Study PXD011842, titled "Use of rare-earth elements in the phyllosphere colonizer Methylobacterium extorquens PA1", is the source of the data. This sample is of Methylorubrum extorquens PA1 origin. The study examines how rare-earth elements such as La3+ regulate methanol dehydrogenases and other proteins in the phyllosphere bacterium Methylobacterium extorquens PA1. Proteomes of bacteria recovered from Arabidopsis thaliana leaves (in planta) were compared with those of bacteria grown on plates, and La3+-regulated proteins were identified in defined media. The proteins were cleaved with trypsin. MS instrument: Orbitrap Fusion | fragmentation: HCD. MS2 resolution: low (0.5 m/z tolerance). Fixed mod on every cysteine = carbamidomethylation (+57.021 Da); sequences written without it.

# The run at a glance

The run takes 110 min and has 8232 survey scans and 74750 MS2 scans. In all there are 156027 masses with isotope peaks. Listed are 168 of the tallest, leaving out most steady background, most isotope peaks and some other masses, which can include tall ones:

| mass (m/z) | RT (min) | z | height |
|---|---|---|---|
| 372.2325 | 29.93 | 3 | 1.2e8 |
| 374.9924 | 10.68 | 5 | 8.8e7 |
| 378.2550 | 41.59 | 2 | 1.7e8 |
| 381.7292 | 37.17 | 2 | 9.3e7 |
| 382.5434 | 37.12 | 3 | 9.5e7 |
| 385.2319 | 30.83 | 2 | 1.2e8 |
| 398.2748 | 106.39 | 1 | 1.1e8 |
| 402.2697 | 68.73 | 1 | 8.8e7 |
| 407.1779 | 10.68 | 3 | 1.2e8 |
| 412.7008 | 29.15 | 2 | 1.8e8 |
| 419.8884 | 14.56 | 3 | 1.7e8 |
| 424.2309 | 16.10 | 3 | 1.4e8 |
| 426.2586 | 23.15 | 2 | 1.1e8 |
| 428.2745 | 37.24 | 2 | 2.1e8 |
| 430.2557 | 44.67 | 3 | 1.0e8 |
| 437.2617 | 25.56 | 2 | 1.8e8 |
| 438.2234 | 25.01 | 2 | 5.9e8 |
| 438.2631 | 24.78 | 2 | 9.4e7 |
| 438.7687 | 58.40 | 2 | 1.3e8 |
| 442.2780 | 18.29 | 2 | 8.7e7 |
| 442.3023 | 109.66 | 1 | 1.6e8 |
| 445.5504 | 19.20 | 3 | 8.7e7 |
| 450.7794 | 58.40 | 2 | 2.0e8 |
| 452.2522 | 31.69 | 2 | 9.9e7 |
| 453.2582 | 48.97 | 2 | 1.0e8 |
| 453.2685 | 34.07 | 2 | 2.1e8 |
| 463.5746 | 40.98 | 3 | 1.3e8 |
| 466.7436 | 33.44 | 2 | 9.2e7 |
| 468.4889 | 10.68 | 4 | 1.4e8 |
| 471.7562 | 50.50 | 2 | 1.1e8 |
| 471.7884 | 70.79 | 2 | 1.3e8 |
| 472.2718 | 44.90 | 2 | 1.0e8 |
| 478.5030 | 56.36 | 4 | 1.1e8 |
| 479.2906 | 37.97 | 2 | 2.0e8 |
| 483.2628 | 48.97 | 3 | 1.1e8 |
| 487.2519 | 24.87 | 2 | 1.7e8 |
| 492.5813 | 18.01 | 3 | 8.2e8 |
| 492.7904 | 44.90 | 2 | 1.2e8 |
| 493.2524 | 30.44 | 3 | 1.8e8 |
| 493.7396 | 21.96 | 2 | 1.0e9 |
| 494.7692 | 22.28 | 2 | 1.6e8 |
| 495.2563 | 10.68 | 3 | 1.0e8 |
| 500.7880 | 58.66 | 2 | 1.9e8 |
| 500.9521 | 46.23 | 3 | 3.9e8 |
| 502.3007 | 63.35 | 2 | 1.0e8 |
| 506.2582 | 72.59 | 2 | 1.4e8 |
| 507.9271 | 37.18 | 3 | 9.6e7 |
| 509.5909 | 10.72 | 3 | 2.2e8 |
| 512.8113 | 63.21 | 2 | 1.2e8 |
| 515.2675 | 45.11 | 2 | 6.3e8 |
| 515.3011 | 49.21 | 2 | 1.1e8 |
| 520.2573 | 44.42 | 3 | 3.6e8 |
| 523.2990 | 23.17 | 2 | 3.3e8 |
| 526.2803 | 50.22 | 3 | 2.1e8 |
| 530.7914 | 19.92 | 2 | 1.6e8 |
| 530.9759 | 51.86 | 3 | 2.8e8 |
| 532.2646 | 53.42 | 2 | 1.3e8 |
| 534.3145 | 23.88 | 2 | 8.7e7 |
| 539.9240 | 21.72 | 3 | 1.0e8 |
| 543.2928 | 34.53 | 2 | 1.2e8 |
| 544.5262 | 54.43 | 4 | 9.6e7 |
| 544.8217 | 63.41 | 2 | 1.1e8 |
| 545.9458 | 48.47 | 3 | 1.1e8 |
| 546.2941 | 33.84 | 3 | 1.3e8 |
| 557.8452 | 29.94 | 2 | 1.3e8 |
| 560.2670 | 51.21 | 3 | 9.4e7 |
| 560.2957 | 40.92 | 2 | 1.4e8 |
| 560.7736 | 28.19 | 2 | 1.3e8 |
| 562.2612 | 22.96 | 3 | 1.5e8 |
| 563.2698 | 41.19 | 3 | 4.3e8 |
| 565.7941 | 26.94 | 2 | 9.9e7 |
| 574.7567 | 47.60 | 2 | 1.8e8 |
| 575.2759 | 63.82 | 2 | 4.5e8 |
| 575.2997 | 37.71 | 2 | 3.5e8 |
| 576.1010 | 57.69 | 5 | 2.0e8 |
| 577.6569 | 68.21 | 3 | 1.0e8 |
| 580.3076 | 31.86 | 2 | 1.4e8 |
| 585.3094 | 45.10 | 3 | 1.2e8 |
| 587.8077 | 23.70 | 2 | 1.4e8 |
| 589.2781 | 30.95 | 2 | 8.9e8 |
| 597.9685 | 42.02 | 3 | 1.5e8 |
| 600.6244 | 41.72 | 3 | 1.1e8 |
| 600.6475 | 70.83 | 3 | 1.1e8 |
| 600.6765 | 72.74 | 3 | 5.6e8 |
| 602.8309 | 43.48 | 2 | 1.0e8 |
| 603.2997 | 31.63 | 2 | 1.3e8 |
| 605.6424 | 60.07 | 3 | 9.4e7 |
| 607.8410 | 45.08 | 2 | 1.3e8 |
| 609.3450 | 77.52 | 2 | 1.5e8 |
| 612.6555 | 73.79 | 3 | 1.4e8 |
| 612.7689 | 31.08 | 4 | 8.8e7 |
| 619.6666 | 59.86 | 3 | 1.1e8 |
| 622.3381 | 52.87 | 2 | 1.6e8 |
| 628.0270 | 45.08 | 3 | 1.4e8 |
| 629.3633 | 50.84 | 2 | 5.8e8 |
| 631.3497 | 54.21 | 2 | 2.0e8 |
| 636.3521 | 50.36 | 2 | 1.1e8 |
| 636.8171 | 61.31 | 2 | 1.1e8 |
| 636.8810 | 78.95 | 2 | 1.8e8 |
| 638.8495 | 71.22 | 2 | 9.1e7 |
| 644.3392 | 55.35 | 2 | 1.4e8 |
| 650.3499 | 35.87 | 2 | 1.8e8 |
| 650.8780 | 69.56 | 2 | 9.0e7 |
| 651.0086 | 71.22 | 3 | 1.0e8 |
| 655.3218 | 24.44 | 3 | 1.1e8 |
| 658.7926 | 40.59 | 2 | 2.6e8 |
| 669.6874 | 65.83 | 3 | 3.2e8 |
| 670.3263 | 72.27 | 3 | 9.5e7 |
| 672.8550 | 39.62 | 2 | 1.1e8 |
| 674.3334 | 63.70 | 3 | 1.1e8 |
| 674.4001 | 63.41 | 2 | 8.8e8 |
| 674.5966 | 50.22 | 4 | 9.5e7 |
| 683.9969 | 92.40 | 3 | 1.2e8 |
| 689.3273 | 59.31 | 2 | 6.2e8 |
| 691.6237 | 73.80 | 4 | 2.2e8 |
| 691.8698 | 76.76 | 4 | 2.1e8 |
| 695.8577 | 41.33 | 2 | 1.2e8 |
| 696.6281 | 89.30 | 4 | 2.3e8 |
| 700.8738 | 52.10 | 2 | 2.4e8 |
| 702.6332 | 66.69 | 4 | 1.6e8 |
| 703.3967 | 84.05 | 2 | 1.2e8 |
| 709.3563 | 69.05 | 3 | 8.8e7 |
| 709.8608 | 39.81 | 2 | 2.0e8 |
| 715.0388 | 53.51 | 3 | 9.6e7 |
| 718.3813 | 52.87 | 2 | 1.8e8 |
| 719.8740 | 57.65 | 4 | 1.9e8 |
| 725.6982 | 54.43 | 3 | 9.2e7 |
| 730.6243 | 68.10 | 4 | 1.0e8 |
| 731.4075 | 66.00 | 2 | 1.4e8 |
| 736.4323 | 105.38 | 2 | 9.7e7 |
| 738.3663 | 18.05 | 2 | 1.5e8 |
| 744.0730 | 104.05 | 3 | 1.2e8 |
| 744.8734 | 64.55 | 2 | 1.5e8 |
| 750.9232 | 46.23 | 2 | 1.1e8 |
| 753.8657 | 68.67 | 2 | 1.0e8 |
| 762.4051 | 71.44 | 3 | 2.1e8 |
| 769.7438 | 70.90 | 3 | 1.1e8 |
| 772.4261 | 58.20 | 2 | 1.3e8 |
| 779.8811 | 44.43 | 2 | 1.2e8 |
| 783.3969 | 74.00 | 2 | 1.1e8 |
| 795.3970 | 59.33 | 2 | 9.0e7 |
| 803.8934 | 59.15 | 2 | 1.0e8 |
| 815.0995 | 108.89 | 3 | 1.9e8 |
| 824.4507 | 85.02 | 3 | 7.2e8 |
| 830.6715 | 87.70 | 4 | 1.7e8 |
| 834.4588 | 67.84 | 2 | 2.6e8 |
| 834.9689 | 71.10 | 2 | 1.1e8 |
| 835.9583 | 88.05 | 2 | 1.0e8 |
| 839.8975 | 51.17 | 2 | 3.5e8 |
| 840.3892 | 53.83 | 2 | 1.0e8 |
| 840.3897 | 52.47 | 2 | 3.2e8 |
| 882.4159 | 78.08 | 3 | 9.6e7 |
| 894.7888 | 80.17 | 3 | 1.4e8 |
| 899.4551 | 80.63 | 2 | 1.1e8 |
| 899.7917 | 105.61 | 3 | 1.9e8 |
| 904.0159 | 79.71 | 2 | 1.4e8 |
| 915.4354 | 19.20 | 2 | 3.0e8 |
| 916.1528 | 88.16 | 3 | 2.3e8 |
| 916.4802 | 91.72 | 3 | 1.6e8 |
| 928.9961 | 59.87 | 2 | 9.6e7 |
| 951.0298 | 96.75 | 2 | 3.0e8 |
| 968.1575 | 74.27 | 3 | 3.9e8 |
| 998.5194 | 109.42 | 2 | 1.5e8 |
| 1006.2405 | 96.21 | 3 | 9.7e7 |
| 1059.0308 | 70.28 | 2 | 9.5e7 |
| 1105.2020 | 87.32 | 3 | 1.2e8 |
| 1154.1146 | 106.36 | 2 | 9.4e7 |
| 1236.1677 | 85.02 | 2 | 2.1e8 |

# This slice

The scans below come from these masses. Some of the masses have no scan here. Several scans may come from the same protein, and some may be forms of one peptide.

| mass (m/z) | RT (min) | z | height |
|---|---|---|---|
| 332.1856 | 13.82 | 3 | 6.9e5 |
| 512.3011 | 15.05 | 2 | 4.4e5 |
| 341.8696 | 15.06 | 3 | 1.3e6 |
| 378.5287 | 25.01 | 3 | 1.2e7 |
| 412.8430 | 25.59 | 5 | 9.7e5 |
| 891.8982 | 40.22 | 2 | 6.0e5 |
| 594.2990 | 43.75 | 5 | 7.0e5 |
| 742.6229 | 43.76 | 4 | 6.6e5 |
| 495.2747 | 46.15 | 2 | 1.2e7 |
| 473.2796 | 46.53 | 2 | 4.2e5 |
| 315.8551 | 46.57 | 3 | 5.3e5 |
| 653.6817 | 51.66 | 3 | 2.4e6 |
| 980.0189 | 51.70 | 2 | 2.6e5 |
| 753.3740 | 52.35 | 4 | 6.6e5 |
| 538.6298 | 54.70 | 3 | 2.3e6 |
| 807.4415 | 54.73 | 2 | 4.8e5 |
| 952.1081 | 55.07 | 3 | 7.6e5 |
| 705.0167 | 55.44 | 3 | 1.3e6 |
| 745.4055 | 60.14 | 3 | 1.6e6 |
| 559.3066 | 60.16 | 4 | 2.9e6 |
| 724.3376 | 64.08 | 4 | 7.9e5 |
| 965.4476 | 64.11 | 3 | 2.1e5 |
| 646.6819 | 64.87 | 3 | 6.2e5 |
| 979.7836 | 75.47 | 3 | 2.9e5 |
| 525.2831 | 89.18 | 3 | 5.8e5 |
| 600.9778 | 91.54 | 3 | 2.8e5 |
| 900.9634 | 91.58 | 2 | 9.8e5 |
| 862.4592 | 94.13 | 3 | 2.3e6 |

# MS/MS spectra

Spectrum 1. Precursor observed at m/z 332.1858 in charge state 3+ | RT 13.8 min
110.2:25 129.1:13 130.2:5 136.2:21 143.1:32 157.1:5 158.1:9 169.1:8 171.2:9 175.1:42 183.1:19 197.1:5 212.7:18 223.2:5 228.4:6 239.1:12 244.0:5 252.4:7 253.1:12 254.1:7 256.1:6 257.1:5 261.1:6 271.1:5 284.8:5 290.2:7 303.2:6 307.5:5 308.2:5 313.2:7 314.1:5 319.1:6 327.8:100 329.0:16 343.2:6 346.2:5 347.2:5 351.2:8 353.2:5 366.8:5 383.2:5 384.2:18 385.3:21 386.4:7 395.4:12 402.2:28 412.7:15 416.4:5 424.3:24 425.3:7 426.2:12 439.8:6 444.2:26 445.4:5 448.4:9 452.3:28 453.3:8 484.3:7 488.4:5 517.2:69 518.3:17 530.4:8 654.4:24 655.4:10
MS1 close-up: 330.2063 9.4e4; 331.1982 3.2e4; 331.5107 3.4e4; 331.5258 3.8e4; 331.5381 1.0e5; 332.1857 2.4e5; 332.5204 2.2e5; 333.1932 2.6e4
Possible peptides: {"VAGLHDQVR": 0.99}
Protein: Polyphosphate kinase (ppk, A0A1S1P539, Methylorubrum extorquens)
Ions assigned:
143.1  a2
157.1  y1-H2O
158.1  y1-NH3
171.2  b2 or b4²⁺
175.1  y1
256.1  y2-H2O
327.8  y5²⁺
384.2  y6²⁺ or y3-H2O
402.2  y3
412.7  y7²⁺
448.4  y8²⁺
517.2  y4
518.3  y4+i
654.4  y5
655.4  y5+i

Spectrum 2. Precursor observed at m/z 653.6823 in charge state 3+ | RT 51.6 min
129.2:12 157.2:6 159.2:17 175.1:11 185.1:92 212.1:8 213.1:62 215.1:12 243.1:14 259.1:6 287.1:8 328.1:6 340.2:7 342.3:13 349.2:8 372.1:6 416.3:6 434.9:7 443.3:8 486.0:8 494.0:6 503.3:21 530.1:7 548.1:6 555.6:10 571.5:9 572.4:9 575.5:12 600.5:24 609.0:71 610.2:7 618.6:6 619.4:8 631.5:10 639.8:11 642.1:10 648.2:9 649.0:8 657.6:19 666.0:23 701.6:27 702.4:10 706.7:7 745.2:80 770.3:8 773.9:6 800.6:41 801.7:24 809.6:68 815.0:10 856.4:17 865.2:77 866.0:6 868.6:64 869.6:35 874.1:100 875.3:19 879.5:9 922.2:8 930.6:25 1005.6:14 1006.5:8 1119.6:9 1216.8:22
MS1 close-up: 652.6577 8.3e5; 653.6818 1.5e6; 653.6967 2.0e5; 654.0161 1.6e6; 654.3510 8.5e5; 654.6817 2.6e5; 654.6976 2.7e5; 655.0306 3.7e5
Possible peptides: {"VLEESANPNHPLLEQLR": 0.99}
Protein: Polyphosphate kinase (ppk, A0A1S1P539, Methylorubrum extorquens)
Ions assigned:
157.2  y1-H2O
175.1  y1
185.1  a2
213.1  b2
342.3  b3
416.3  y3
434.9  y7²⁺
443.3  a4
503.3  y8²⁺
609.0  y10²⁺
666.0  y11²⁺
701.6  y12²⁺
745.2  y13²⁺
800.6  y14-H2O²⁺
809.6  y14²⁺
865.2  y15-H2O²⁺
868.6  y7
869.6  y7+i
874.1  y15²⁺
930.6  y16²⁺
1005.6  y8
1006.5  y8+i
1119.6  y9
1216.8  y10

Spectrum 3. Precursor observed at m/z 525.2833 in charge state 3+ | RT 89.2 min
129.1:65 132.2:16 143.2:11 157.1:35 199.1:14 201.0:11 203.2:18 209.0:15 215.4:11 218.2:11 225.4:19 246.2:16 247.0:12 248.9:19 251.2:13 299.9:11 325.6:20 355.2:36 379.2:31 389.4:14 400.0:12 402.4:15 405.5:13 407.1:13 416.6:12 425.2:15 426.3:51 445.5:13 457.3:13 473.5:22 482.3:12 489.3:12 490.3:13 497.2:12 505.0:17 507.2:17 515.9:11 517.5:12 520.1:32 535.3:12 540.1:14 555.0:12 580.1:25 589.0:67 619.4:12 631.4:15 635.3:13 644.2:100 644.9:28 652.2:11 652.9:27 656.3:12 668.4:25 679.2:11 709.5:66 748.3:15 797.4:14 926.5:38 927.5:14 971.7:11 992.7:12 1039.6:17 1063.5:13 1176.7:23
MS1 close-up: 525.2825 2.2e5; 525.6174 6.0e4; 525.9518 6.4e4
Possible peptides: {"(+43.01)-LLQHIEEEIAHAK": 0.85}
Protein: Polyphosphate kinase (ppk, A0A1S1P539, Methylorubrum extorquens)
Ions assigned:
129.1  a1 or y1-H2O
157.1  b1
218.2  y2
355.2  y3
389.4  b6²⁺
426.3  y4
520.1  y9²⁺
535.3  b4
589.0  y10²⁺
631.4  b5-NH3
652.9  y11²⁺
668.4  y6
709.5  y12²⁺
797.4  y7
926.5  y8
927.5  y8+i
1039.6  y9
1176.7  y10

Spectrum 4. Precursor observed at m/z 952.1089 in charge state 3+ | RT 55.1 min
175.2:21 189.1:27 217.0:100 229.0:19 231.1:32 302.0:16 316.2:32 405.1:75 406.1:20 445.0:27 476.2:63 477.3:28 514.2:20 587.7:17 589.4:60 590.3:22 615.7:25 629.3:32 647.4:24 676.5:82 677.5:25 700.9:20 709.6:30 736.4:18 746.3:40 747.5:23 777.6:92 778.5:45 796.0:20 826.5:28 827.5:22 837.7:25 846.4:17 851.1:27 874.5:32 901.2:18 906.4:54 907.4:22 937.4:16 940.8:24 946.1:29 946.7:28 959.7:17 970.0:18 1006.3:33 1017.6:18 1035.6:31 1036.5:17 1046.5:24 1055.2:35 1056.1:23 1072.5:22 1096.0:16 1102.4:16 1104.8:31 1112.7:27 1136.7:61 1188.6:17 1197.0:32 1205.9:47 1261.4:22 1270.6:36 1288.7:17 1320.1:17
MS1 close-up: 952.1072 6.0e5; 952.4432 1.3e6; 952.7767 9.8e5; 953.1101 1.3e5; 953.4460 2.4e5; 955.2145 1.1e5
Possible peptides: {"SEVESDVVARDTEATETEETSLATER": 0.99}
Protein: Polyphosphate kinase (ppk, A0A1S1P539, Methylorubrum extorquens)
Ions assigned:
175.2  y1
189.1  a2
217.0  b2
316.2  b3
405.1  y3
406.1  y3+i
476.2  y4
514.2  b5-H2O
589.4  y5
590.3  y5+i
629.3  b6-H2O
647.4  b6
676.5  y6
677.5  y6+i
709.6  b13²⁺
746.3  b7
777.6  y7
778.5  y7+i
851.1  b16-H2O²⁺
906.4  y8
907.4  y8+i
970.0  y17²⁺
1017.6  y9-H2O
1035.6  y9
1036.5  y9+i
1055.2  y19²⁺
1072.5  b10
1104.8  y20²⁺
1136.7  y10
1205.9  y22²⁺
1288.7  b12
1320.1  y24²⁺

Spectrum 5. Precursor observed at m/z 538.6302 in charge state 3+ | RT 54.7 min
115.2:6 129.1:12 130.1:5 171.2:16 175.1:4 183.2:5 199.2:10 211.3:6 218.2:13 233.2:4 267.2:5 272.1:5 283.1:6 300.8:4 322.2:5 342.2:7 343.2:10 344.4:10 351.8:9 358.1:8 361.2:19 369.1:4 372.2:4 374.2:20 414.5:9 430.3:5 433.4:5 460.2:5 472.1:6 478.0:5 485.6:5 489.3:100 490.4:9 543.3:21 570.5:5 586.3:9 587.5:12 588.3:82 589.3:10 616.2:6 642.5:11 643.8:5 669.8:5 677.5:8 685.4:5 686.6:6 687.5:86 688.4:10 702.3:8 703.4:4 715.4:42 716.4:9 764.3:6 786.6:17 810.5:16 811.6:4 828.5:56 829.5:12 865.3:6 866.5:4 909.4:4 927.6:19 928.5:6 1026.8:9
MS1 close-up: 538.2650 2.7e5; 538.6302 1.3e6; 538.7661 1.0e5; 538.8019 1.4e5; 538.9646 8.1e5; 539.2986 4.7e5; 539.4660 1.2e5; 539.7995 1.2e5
Possible peptides: {"DGLKGDELVVVN(+0.98)GVAK": 0.98}
Protein: RND efflux transporter, MFP subunit (TK0001_0802, A0A1P8QN76, Methylorubrum extorquens)
Ions assigned:
129.1  y1-H2O
218.2  y2
344.4  y7²⁺
358.1  b7²⁺
374.2  y4
489.3  y5
490.4  y5+i
570.5  y6-H2O
586.3  b6
588.3  y6
589.3  y6+i
687.5  y7
688.4  y7+i
715.4  b7
716.4  b7+i
786.6  y8
828.5  b8
829.5  b8+i
927.6  b9
928.5  b9+i

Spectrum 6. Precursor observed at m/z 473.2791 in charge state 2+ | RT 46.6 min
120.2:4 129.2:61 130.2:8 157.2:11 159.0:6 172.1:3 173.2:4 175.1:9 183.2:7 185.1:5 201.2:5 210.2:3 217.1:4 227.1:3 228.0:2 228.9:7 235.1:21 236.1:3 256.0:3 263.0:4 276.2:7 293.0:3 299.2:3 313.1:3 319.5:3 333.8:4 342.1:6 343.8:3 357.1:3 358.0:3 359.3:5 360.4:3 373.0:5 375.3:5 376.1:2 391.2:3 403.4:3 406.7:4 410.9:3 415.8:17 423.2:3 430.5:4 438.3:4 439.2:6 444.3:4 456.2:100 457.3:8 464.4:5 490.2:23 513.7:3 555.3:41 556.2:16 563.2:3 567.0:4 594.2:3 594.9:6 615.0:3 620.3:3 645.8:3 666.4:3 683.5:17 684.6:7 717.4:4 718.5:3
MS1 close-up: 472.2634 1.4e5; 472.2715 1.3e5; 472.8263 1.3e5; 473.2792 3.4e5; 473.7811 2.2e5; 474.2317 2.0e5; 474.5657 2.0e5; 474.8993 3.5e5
Possible peptides: {"DFKVPAIR": 0.99}
Protein: Metal-binding protein (BK022_07580, A0A1S1P2D2, Methylorubrum extorquens)
Ions assigned:
157.2  y1-H2O
175.1  y1
235.1  a2
263.0  b2
359.3  y3
391.2  b3
415.8  y7²⁺
439.2  y4-NH3
456.2  y4
457.3  y4+i
490.2  b4
555.3  y5
556.2  y5+i
666.4  y6-NH3
683.5  y6
684.6  y6+i

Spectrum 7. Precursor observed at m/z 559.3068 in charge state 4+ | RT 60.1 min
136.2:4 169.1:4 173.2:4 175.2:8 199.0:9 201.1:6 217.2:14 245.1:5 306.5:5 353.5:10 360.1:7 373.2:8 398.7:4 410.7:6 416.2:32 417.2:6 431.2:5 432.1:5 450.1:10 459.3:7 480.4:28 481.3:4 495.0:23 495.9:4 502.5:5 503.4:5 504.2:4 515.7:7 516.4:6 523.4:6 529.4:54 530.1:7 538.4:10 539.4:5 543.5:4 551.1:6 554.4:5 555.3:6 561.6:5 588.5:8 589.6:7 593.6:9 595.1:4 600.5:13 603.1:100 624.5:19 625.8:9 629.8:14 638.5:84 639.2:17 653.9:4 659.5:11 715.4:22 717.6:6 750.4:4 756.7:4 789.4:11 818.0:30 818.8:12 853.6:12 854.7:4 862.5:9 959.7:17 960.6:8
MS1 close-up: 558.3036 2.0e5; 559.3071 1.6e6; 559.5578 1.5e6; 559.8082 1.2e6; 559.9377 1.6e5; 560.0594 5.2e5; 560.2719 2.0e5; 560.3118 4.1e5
Possible peptides: {"RRPAEPLPASEAPFDAIGLAR": 0.99}
Protein: Pyridoxamine 5'-phosphate oxidase-related FMN-binding (Mchl_1401, B7KR77, Methylorubrum extorquens)
Ions assigned:
175.2  y1
416.2  y4
417.2  y4+i
480.4  y9²⁺
495.0  b9²⁺
529.4  y5
538.4  b10²⁺
600.5  y6
603.1  b11²⁺
638.5  b12²⁺
659.5  y13²⁺
715.4  y7
818.0  b15²⁺
853.6  b16²⁺
862.5  y8
959.7  y9
960.6  y9+i

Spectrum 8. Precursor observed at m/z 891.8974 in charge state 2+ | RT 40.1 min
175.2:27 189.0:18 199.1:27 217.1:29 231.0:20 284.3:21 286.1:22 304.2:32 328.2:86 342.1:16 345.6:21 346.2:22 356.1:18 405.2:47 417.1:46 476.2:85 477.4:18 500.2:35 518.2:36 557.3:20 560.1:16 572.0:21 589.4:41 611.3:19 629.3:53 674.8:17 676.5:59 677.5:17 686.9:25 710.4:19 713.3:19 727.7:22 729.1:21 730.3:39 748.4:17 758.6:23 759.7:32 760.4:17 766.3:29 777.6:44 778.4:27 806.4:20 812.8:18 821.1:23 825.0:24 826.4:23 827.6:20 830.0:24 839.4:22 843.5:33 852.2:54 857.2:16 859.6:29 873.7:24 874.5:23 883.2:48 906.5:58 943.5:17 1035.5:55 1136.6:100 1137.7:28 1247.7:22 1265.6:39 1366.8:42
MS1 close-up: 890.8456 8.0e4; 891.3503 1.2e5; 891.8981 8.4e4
Against scan 4, this peptide measures about 1071.52 Da lighter. Shared peaks include scan 4's y3, y4, y5, y6, y7, y8, y9 and y10. Shifted by that mass: scan 4's b12 to 217.1 (b2 here).
Possible peptides: {"DTEATETEETSLATER": 0.99}
Protein: Polyphosphate kinase (ppk, A0A1S1P539, Methylorubrum extorquens)
Ions assigned:
175.2  y1
189.0  a2
199.1  b2-H2O
217.1  b2
304.2  y2
328.2  b3-H2O
346.2  b3
405.2  y3
417.1  b4
476.2  y4
500.2  b5-H2O
518.2  b5
589.4  y5
629.3  b6-H2O
676.5  y6
677.5  y6+i
730.3  b7-H2O
748.4  b7
760.4  y7-NH3
777.6  y7
778.4  y7+i
883.2  p-H2O²⁺
906.5  y8
1035.5  y9
1136.6  y10
1137.7  y10+i
1265.6  y11
1366.8  y12

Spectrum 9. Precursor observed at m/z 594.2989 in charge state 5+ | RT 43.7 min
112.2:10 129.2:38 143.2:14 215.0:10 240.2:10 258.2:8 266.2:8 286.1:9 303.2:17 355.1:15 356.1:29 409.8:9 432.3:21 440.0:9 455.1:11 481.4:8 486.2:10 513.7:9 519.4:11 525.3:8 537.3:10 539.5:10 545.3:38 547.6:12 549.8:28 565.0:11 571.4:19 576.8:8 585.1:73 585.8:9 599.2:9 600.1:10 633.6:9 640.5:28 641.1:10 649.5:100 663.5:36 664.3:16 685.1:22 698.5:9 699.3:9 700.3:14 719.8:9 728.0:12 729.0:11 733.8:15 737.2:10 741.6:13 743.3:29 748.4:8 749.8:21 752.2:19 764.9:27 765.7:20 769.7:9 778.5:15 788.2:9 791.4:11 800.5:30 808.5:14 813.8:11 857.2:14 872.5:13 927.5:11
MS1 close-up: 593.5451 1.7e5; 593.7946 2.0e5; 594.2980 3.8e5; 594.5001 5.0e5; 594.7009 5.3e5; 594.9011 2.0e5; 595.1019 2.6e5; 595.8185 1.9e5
Possible peptides: {"AAEKPSEADAKVESDAAEAAREPVLEAGR": 0.99}
Protein: Polyphosphate kinase (ppk, A0A1S1P539, Methylorubrum extorquens)
Ions assigned:
143.2  b2
303.2  y3
432.3  y4
545.3  y5
585.1  y11²⁺
649.5  y12²⁺
741.6  y7
764.9  b15²⁺
800.5  b16²⁺

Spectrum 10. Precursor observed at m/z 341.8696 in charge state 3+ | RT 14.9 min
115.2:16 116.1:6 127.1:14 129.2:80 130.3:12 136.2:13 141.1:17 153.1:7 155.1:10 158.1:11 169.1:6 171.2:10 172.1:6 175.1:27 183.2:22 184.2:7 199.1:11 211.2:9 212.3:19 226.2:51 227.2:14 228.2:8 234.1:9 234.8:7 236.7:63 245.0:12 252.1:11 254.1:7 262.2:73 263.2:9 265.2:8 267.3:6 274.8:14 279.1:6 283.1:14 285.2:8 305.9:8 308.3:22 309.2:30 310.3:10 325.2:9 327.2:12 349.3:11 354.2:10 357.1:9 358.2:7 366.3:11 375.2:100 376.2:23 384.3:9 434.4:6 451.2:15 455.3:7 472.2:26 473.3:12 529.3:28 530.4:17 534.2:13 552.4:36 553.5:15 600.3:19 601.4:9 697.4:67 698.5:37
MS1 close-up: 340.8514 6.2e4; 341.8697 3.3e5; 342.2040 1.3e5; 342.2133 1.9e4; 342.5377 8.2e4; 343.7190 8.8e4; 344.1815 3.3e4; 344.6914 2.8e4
Possible peptides: {"TPKPAGPLSR": 0.99}
Protein: Metal-binding protein (BK022_07580, A0A1S1P2D2, Methylorubrum extorquens)
Ions assigned:
158.1  y1-NH3
175.1  y1
199.1  b2
236.7  y4²⁺
262.2  y2
265.2  y5²⁺
309.2  b3-H2O
325.2  b7²⁺
327.2  b3
349.3  y7²⁺
375.2  y3
376.2  y3+i
455.3  y4-NH3
472.2  y4
529.3  y5
534.2  b6-H2O
552.4  b6
553.5  b6+i
600.3  y6
601.4  y6+i
697.4  y7
698.5  y7+i

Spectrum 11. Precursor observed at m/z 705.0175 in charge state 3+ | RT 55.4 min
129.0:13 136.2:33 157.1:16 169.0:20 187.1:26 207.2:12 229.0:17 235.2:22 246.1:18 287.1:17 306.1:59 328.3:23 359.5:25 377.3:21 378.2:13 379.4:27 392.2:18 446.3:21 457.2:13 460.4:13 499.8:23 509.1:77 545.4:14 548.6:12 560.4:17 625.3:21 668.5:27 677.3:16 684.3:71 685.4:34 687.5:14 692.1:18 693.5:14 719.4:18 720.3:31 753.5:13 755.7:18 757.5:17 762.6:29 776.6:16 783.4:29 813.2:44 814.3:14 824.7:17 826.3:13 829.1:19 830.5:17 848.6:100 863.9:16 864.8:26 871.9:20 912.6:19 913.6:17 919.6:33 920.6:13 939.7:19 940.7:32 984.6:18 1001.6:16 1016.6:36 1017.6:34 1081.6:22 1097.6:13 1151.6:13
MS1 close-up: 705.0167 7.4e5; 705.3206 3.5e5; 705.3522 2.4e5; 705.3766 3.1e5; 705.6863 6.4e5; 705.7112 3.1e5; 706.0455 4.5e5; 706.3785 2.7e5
Possible peptides: {"DRAEIVVEANPAECEALAR": 0.99}
Protein: Metal-binding protein (BK022_07580, A0A1S1P2D2, Methylorubrum extorquens)
Ions assigned:
359.5  y3
457.2  b8²⁺
460.4  y8²⁺
509.1  y9²⁺
684.3  b6
685.4  b6+i
719.4  y6
783.4  b7
830.5  y7-H2O
848.6  y7
912.6  b8
919.6  y8
920.6  y8+i
1016.6  y9
1097.6  b10

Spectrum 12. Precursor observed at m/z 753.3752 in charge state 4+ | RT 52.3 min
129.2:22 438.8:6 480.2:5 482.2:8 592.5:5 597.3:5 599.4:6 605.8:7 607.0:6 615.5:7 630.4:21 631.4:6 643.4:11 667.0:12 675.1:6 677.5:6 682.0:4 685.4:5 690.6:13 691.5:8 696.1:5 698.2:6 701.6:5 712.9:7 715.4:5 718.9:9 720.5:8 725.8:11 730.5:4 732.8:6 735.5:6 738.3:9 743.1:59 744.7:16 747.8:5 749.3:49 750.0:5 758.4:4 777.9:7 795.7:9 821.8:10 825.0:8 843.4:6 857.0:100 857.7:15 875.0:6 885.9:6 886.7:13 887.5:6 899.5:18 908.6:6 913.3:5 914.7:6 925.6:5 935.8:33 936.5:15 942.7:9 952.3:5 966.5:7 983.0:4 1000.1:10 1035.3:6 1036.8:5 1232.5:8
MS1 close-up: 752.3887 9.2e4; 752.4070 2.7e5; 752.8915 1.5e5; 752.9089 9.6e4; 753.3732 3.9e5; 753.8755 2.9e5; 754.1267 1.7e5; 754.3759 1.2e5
Possible peptides: none found

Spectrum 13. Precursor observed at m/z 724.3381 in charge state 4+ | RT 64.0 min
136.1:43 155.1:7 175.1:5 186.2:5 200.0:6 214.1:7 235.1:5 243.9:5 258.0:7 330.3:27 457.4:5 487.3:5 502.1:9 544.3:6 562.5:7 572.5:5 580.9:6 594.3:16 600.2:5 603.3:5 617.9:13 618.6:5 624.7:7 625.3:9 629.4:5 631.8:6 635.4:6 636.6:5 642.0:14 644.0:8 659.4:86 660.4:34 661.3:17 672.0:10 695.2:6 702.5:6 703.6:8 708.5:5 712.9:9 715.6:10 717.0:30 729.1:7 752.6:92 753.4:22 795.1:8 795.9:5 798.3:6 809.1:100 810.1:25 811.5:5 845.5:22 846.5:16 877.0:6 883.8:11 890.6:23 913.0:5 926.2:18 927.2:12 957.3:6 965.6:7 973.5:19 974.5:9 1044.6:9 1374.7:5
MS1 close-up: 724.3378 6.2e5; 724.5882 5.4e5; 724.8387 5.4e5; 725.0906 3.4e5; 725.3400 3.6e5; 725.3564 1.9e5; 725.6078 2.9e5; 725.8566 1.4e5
Possible peptides: {"GAVEHMNADHADALALYAAGAGEPGSGWR": 0.99}
Protein: Pyridoxamine 5'-phosphate oxidase-related FMN-binding (Mchl_1401, B7KR77, Methylorubrum extorquens)
Ions assigned:
136.1  Imm-Y
175.1  y1
200.0  a3
330.3  y6²⁺
502.1  b15³⁺
544.3  y5-H2O
562.5  y5
594.3  b17³⁺
617.9  b18³⁺
625.3  b6
659.4  y6
660.4  y6+i
717.0  b14²⁺
752.6  b15²⁺
809.1  b16²⁺
845.5  y8
890.6  b17²⁺
926.2  b18²⁺
973.5  y10
974.5  y10+i
1044.6  y11

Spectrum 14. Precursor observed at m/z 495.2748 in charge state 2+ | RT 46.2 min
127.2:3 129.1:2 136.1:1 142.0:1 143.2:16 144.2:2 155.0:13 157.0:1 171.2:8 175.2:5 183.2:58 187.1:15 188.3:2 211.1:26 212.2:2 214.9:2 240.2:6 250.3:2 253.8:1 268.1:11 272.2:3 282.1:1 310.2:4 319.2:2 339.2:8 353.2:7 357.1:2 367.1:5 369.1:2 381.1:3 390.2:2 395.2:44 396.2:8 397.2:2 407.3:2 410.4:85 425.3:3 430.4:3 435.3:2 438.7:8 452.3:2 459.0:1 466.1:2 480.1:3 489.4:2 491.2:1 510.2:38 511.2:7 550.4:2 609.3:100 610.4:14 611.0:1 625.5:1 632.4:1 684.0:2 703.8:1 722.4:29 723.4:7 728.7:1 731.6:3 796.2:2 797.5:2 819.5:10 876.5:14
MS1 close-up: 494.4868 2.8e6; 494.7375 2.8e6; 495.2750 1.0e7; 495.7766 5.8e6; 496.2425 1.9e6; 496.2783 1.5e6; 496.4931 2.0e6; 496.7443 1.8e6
Possible peptides: {"LGPIVDGYR": 0.99}
Protein: RND efflux transporter, MFP subunit (TK0001_0802, A0A1P8QN76, Methylorubrum extorquens)
Ions assigned:
143.2  a2
171.2  b2
175.2  y1
240.2  a3
268.1  b3
381.1  b4
395.2  y3
396.2  y3+i
410.4  y7²⁺
438.7  y8²⁺
452.3  a5
510.2  y4
511.2  y4+i
609.3  y5
610.4  y5+i
722.4  y6
723.4  y6+i
819.5  y7
876.5  y8

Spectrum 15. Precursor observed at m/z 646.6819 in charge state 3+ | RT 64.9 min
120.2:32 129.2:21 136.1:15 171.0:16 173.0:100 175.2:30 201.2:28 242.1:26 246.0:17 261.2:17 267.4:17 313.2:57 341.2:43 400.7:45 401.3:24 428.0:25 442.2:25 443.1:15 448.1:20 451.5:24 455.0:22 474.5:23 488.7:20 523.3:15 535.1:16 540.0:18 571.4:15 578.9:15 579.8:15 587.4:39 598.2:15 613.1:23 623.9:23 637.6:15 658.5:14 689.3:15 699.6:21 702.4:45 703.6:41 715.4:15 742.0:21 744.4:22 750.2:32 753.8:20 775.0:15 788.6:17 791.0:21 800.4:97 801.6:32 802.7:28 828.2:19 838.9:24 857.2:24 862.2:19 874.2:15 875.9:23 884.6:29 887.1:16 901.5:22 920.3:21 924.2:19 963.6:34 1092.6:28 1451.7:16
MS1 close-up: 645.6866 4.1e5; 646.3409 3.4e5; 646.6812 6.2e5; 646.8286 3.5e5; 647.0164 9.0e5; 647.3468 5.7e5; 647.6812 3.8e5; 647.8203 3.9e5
Possible peptides: {"AGLVVPSQDGLTPSEQLAR": 0.99}
Protein: Polyphosphate kinase (ppk, A0A1S1P539, Methylorubrum extorquens)
Ions assigned:
129.2  b2
175.2  y1
242.1  b3
246.0  y2
341.2  b4
400.7  y7²⁺
451.5  y8²⁺
750.2  y14²⁺
800.4  y7
901.5  y8
1451.7  b15

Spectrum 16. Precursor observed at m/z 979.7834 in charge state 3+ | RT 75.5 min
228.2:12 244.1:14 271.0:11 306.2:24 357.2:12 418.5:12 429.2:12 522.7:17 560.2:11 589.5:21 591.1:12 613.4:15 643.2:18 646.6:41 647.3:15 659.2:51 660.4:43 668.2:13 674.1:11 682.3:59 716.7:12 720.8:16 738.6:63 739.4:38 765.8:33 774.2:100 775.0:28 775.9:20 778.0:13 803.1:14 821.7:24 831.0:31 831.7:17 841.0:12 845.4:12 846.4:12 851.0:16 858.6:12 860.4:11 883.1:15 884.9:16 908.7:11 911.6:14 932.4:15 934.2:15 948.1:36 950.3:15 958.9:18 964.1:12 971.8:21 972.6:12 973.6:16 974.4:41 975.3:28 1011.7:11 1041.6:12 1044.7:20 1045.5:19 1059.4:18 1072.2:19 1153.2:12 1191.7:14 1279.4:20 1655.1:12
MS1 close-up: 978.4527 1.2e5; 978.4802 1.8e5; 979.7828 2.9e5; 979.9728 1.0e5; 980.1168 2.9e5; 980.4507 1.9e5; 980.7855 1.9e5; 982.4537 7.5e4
Possible peptides: not identified

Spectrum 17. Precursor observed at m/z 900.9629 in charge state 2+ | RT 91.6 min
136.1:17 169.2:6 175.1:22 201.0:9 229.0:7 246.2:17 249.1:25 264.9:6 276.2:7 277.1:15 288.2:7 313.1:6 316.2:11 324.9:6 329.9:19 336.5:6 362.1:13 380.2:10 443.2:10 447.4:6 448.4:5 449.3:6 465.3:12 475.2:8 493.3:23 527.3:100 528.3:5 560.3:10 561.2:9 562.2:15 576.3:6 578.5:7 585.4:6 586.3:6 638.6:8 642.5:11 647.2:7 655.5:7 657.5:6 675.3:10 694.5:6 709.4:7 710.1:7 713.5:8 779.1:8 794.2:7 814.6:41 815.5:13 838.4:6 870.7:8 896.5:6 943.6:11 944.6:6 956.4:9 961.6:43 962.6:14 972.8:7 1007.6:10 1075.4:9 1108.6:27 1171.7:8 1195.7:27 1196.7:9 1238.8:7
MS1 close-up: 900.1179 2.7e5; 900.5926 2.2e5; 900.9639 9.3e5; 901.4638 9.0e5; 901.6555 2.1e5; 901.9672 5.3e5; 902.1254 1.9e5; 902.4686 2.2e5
Possible peptides: {"IYTDLSFFTADPAIAR": 0.99}
Protein: Polyphosphate kinase (ppk, A0A1S1P539, Methylorubrum extorquens)
Ions assigned:
136.1  Imm-Y
175.1  y1
246.2  y2
249.1  a2
277.1  b2
465.3  a4
475.2  b4-H2O
493.3  b4
527.3  y5
528.3  y5+i
578.5  a5
642.5  y6
675.3  b6-H2O
713.5  y7
814.6  y8
815.5  y8+i
943.6  y9-H2O
961.6  y9
962.6  y9+i
1108.6  y10
1195.7  y11
1196.7  y11+i

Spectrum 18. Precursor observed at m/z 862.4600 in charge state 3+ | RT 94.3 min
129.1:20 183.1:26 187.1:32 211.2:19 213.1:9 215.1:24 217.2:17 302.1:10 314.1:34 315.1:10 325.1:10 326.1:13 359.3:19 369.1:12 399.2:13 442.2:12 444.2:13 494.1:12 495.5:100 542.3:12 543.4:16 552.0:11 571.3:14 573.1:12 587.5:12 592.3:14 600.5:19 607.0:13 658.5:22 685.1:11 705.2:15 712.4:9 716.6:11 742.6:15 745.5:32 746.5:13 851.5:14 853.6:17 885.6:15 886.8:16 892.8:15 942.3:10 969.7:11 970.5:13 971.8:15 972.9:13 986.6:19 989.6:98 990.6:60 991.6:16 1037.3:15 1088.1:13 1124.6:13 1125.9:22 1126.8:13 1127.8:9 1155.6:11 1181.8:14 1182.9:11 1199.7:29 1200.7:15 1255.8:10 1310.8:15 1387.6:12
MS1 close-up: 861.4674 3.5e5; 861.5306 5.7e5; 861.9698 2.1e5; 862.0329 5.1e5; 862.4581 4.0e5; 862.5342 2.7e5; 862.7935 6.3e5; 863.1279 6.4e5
Possible peptides: {"KPGVAFDAVTVGEDPLPFSDLAALR": 0.99}
Protein: Metal-binding protein (BK022_07580, A0A1S1P2D2, Methylorubrum extorquens)
Ions assigned:
359.3  y3
494.1  b10²⁺
495.5  y9²⁺
543.4  y5
552.0  y10²⁺
600.5  y11²⁺ or b6
658.5  y6
685.1  b14-H2O²⁺
742.6  b15²⁺
745.5  y7
746.5  y7+i
885.6  b9
986.6  b10
989.6  y9
990.6  y9+i
1199.7  y11
1200.7  y11+i

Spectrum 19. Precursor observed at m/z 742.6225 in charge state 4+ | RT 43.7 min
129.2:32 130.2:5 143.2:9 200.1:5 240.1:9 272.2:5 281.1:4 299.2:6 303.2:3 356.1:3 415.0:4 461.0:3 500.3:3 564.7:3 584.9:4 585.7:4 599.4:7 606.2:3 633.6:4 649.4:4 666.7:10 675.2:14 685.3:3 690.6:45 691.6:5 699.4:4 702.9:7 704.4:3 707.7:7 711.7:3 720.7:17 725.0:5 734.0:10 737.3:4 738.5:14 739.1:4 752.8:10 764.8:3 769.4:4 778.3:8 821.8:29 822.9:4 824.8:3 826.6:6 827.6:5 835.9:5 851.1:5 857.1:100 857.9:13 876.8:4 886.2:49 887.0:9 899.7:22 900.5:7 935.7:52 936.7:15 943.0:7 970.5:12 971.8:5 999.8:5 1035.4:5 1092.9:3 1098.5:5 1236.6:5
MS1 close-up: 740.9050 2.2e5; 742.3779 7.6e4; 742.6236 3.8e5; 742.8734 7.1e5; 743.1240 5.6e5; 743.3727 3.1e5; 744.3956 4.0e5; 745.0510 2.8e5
The same neutral mass as scan 9, in a different charge state and at about the same time. Recurring here: scan 9's b2, y3 and y12²⁺.
Possible peptides: {"AAEKPSEADAKVESDAAEAAREPVLEAGR": 0.99}
Protein: Polyphosphate kinase (ppk, A0A1S1P539, Methylorubrum extorquens)
Ions assigned:
143.2  b2
272.2  b3
303.2  y3
599.4  b12²⁺
649.4  y12²⁺
666.7  y19³⁺
690.6  y20³⁺
707.7  b14²⁺
720.7  y14²⁺
738.5  p-H2O⁴⁺
752.8  y22³⁺
821.8  y16²⁺
835.9  b17²⁺
857.1  y25³⁺
886.2  y17²⁺
899.7  y26³⁺ or b9
935.7  y18²⁺
970.5  b10
999.8  y19²⁺
1035.4  y20²⁺
1098.5  b11

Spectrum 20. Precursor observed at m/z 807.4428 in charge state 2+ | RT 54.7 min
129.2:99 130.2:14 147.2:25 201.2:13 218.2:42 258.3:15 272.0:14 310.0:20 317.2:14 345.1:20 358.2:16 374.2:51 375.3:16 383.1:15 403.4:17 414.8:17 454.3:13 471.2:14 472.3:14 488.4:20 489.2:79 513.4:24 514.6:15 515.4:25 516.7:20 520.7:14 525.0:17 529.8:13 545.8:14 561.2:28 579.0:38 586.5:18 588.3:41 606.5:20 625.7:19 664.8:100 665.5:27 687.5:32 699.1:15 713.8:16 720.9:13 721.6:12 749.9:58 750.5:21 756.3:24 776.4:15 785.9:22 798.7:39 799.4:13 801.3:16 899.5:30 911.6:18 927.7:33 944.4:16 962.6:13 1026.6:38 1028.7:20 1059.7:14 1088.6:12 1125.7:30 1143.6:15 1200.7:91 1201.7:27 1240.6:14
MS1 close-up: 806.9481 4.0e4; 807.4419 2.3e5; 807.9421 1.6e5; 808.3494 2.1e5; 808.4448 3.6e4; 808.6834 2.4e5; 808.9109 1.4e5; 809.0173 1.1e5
Same neutral mass as scan 5, at another charge and at about the same time. Recurring here: scan 5's b6, b9, y2, y4, y5, y6 and y7.
Possible peptides: {"DGLKGDELVVVN(+0.98)GVAK": 0.98}
Protein: RND efflux transporter, MFP subunit (TK0001_0802, A0A1P8QN76, Methylorubrum extorquens)
Ions assigned:
129.2  y1-H2O
147.2  y1
201.2  y2-NH3
218.2  y2
258.3  a3
317.2  y3
374.2  y4
375.3  y4+i
454.3  b5-NH3
471.2  b5
472.3  y5-NH3
489.2  y5
586.5  b6
588.3  y6
664.8  y13²⁺
687.5  y7
721.6  y14²⁺
749.9  y15²⁺
798.7  p-H2O²⁺
899.5  y9
927.7  b9
1026.6  b10
1028.7  y10
1125.7  b11
1143.6  y11
1200.7  y12
1201.7  y12+i
1240.6  b12

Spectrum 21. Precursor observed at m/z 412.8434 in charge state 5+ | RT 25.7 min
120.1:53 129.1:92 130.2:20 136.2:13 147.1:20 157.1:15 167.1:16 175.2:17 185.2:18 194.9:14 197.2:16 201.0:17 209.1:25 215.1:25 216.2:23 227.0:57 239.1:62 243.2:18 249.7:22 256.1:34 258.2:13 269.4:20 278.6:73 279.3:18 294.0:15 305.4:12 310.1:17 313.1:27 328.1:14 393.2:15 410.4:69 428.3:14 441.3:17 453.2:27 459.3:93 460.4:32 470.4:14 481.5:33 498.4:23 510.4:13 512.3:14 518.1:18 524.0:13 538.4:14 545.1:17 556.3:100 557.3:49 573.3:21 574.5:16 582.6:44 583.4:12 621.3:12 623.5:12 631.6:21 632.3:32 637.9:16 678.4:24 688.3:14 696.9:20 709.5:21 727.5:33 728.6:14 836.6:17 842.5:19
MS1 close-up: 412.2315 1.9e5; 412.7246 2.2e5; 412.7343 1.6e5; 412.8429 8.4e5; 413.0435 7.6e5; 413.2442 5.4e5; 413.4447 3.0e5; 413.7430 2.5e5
Possible peptides: {"VRPGAQVKPETVELPPSKK": 0.99}
Protein: RND efflux transporter, MFP subunit (TK0001_0802, A0A1P8QN76, Methylorubrum extorquens)
Ions assigned:
147.1  y1
256.1  b2
258.2  y2-NH3
305.4  b6²⁺
393.2  b4-NH3
410.4  b4
441.3  y4-H2O
459.3  y4
460.4  y4+i
481.5  b5
556.3  y5
557.3  y5+i
582.6  b11²⁺
632.3  b12²⁺
836.6  b8

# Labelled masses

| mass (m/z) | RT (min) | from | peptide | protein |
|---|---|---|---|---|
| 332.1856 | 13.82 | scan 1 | VAGLHDQVR | ppk |
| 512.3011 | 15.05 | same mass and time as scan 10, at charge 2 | TPKPAGPLSR | Metal-binding protein (A0A1S1P2D2) |
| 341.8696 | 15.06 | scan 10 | TPKPAGPLSR | Metal-binding protein (A0A1S1P2D2) |
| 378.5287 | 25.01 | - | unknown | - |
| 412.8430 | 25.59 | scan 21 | VRPGAQVKPETVELPPSKK | RND efflux transporter, MFP subunit (A0A1P8QN76) |
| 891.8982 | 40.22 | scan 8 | DTEATETEETSLATER | ppk |
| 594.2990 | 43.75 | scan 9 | AAEKPSEADAKVESDAAEAAREPVLEAGR | ppk |
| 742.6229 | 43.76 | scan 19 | AAEKPSEADAKVESDAAEAAREPVLEAGR | ppk |
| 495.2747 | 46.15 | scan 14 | LGPIVDGYR | RND efflux transporter, MFP subunit (A0A1P8QN76) |
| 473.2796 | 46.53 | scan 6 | DFKVPAIR | Metal-binding protein (A0A1S1P2D2) |
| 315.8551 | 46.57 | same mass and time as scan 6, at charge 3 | DFKVPAIR | Metal-binding protein (A0A1S1P2D2) |
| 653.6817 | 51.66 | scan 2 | VLEESANPNHPLLEQLR | ppk |
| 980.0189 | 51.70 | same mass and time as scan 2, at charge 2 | VLEESANPNHPLLEQLR | ppk |
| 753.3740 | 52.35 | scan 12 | unknown | - |
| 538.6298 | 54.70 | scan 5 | DGLKGDELVVVN(+0.98)GVAK | RND efflux transporter, MFP subunit (A0A1P8QN76) |
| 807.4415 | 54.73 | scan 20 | DGLKGDELVVVN(+0.98)GVAK | RND efflux transporter, MFP subunit (A0A1P8QN76) |
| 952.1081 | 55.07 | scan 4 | SEVESDVVARDTEATETEETSLATER | ppk |
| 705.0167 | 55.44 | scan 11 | DRAEIVVEANPAECEALAR | Metal-binding protein (A0A1S1P2D2) |
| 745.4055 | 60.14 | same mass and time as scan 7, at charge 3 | RRPAEPLPASEAPFDAIGLAR | Pyridoxamine 5'-phosphate oxidase-related FMN-binding (B7KR77) |
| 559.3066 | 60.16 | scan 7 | RRPAEPLPASEAPFDAIGLAR | Pyridoxamine 5'-phosphate oxidase-related FMN-binding (B7KR77) |
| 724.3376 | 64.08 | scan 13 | GAVEHMNADHADALALYAAGAGEPGSGWR | Pyridoxamine 5'-phosphate oxidase-related FMN-binding (B7KR77) |
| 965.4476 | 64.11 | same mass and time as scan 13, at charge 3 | GAVEHMNADHADALALYAAGAGEPGSGWR | Pyridoxamine 5'-phosphate oxidase-related FMN-binding (B7KR77) |
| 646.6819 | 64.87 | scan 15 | AGLVVPSQDGLTPSEQLAR | ppk |
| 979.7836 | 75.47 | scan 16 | unknown | - |
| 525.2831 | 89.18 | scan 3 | (+43.01)-LLQHIEEEIAHAK | ppk |
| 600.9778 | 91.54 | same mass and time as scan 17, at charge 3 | IYTDLSFFTADPAIAR | ppk |
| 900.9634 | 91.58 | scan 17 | IYTDLSFFTADPAIAR | ppk |
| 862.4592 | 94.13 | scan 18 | KPGVAFDAVTVGEDPLPFSDLAALR | Metal-binding protein (A0A1S1P2D2) |

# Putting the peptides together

- Scans 1, 2, 3, 4, 8, 9, 15, 17 and 19: 8 peptides of Polyphosphate kinase (ppk, A0A1S1P539, Methylorubrum extorquens). These scans cover residues 2-27, 50-78, 101-117, 134-161, 543-558 and 590-602 of its 788 residues.
- Scans 5, 14, 20 and 21: 3 peptides of RND efflux transporter, MFP subunit (TK0001_0802, A0A1P8QN76, Methylorubrum extorquens). These scans cover residues 335-343 and 347-381 of its 381 residues.
- Scans 6, 10, 11 and 18: 4 peptides of Metal-binding protein (BK022_07580, A0A1S1P2D2, Methylorubrum extorquens). These scans cover residues 2-11, 21-47 and 140-164 of its 172 residues.
- Scans 7 and 13: 2 peptides of Pyridoxamine 5'-phosphate oxidase-related FMN-binding (Mchl_1401, B7KR77, Methylorubrum extorquens). These scans cover residues 13-33 and 184-212 of its 271 residues.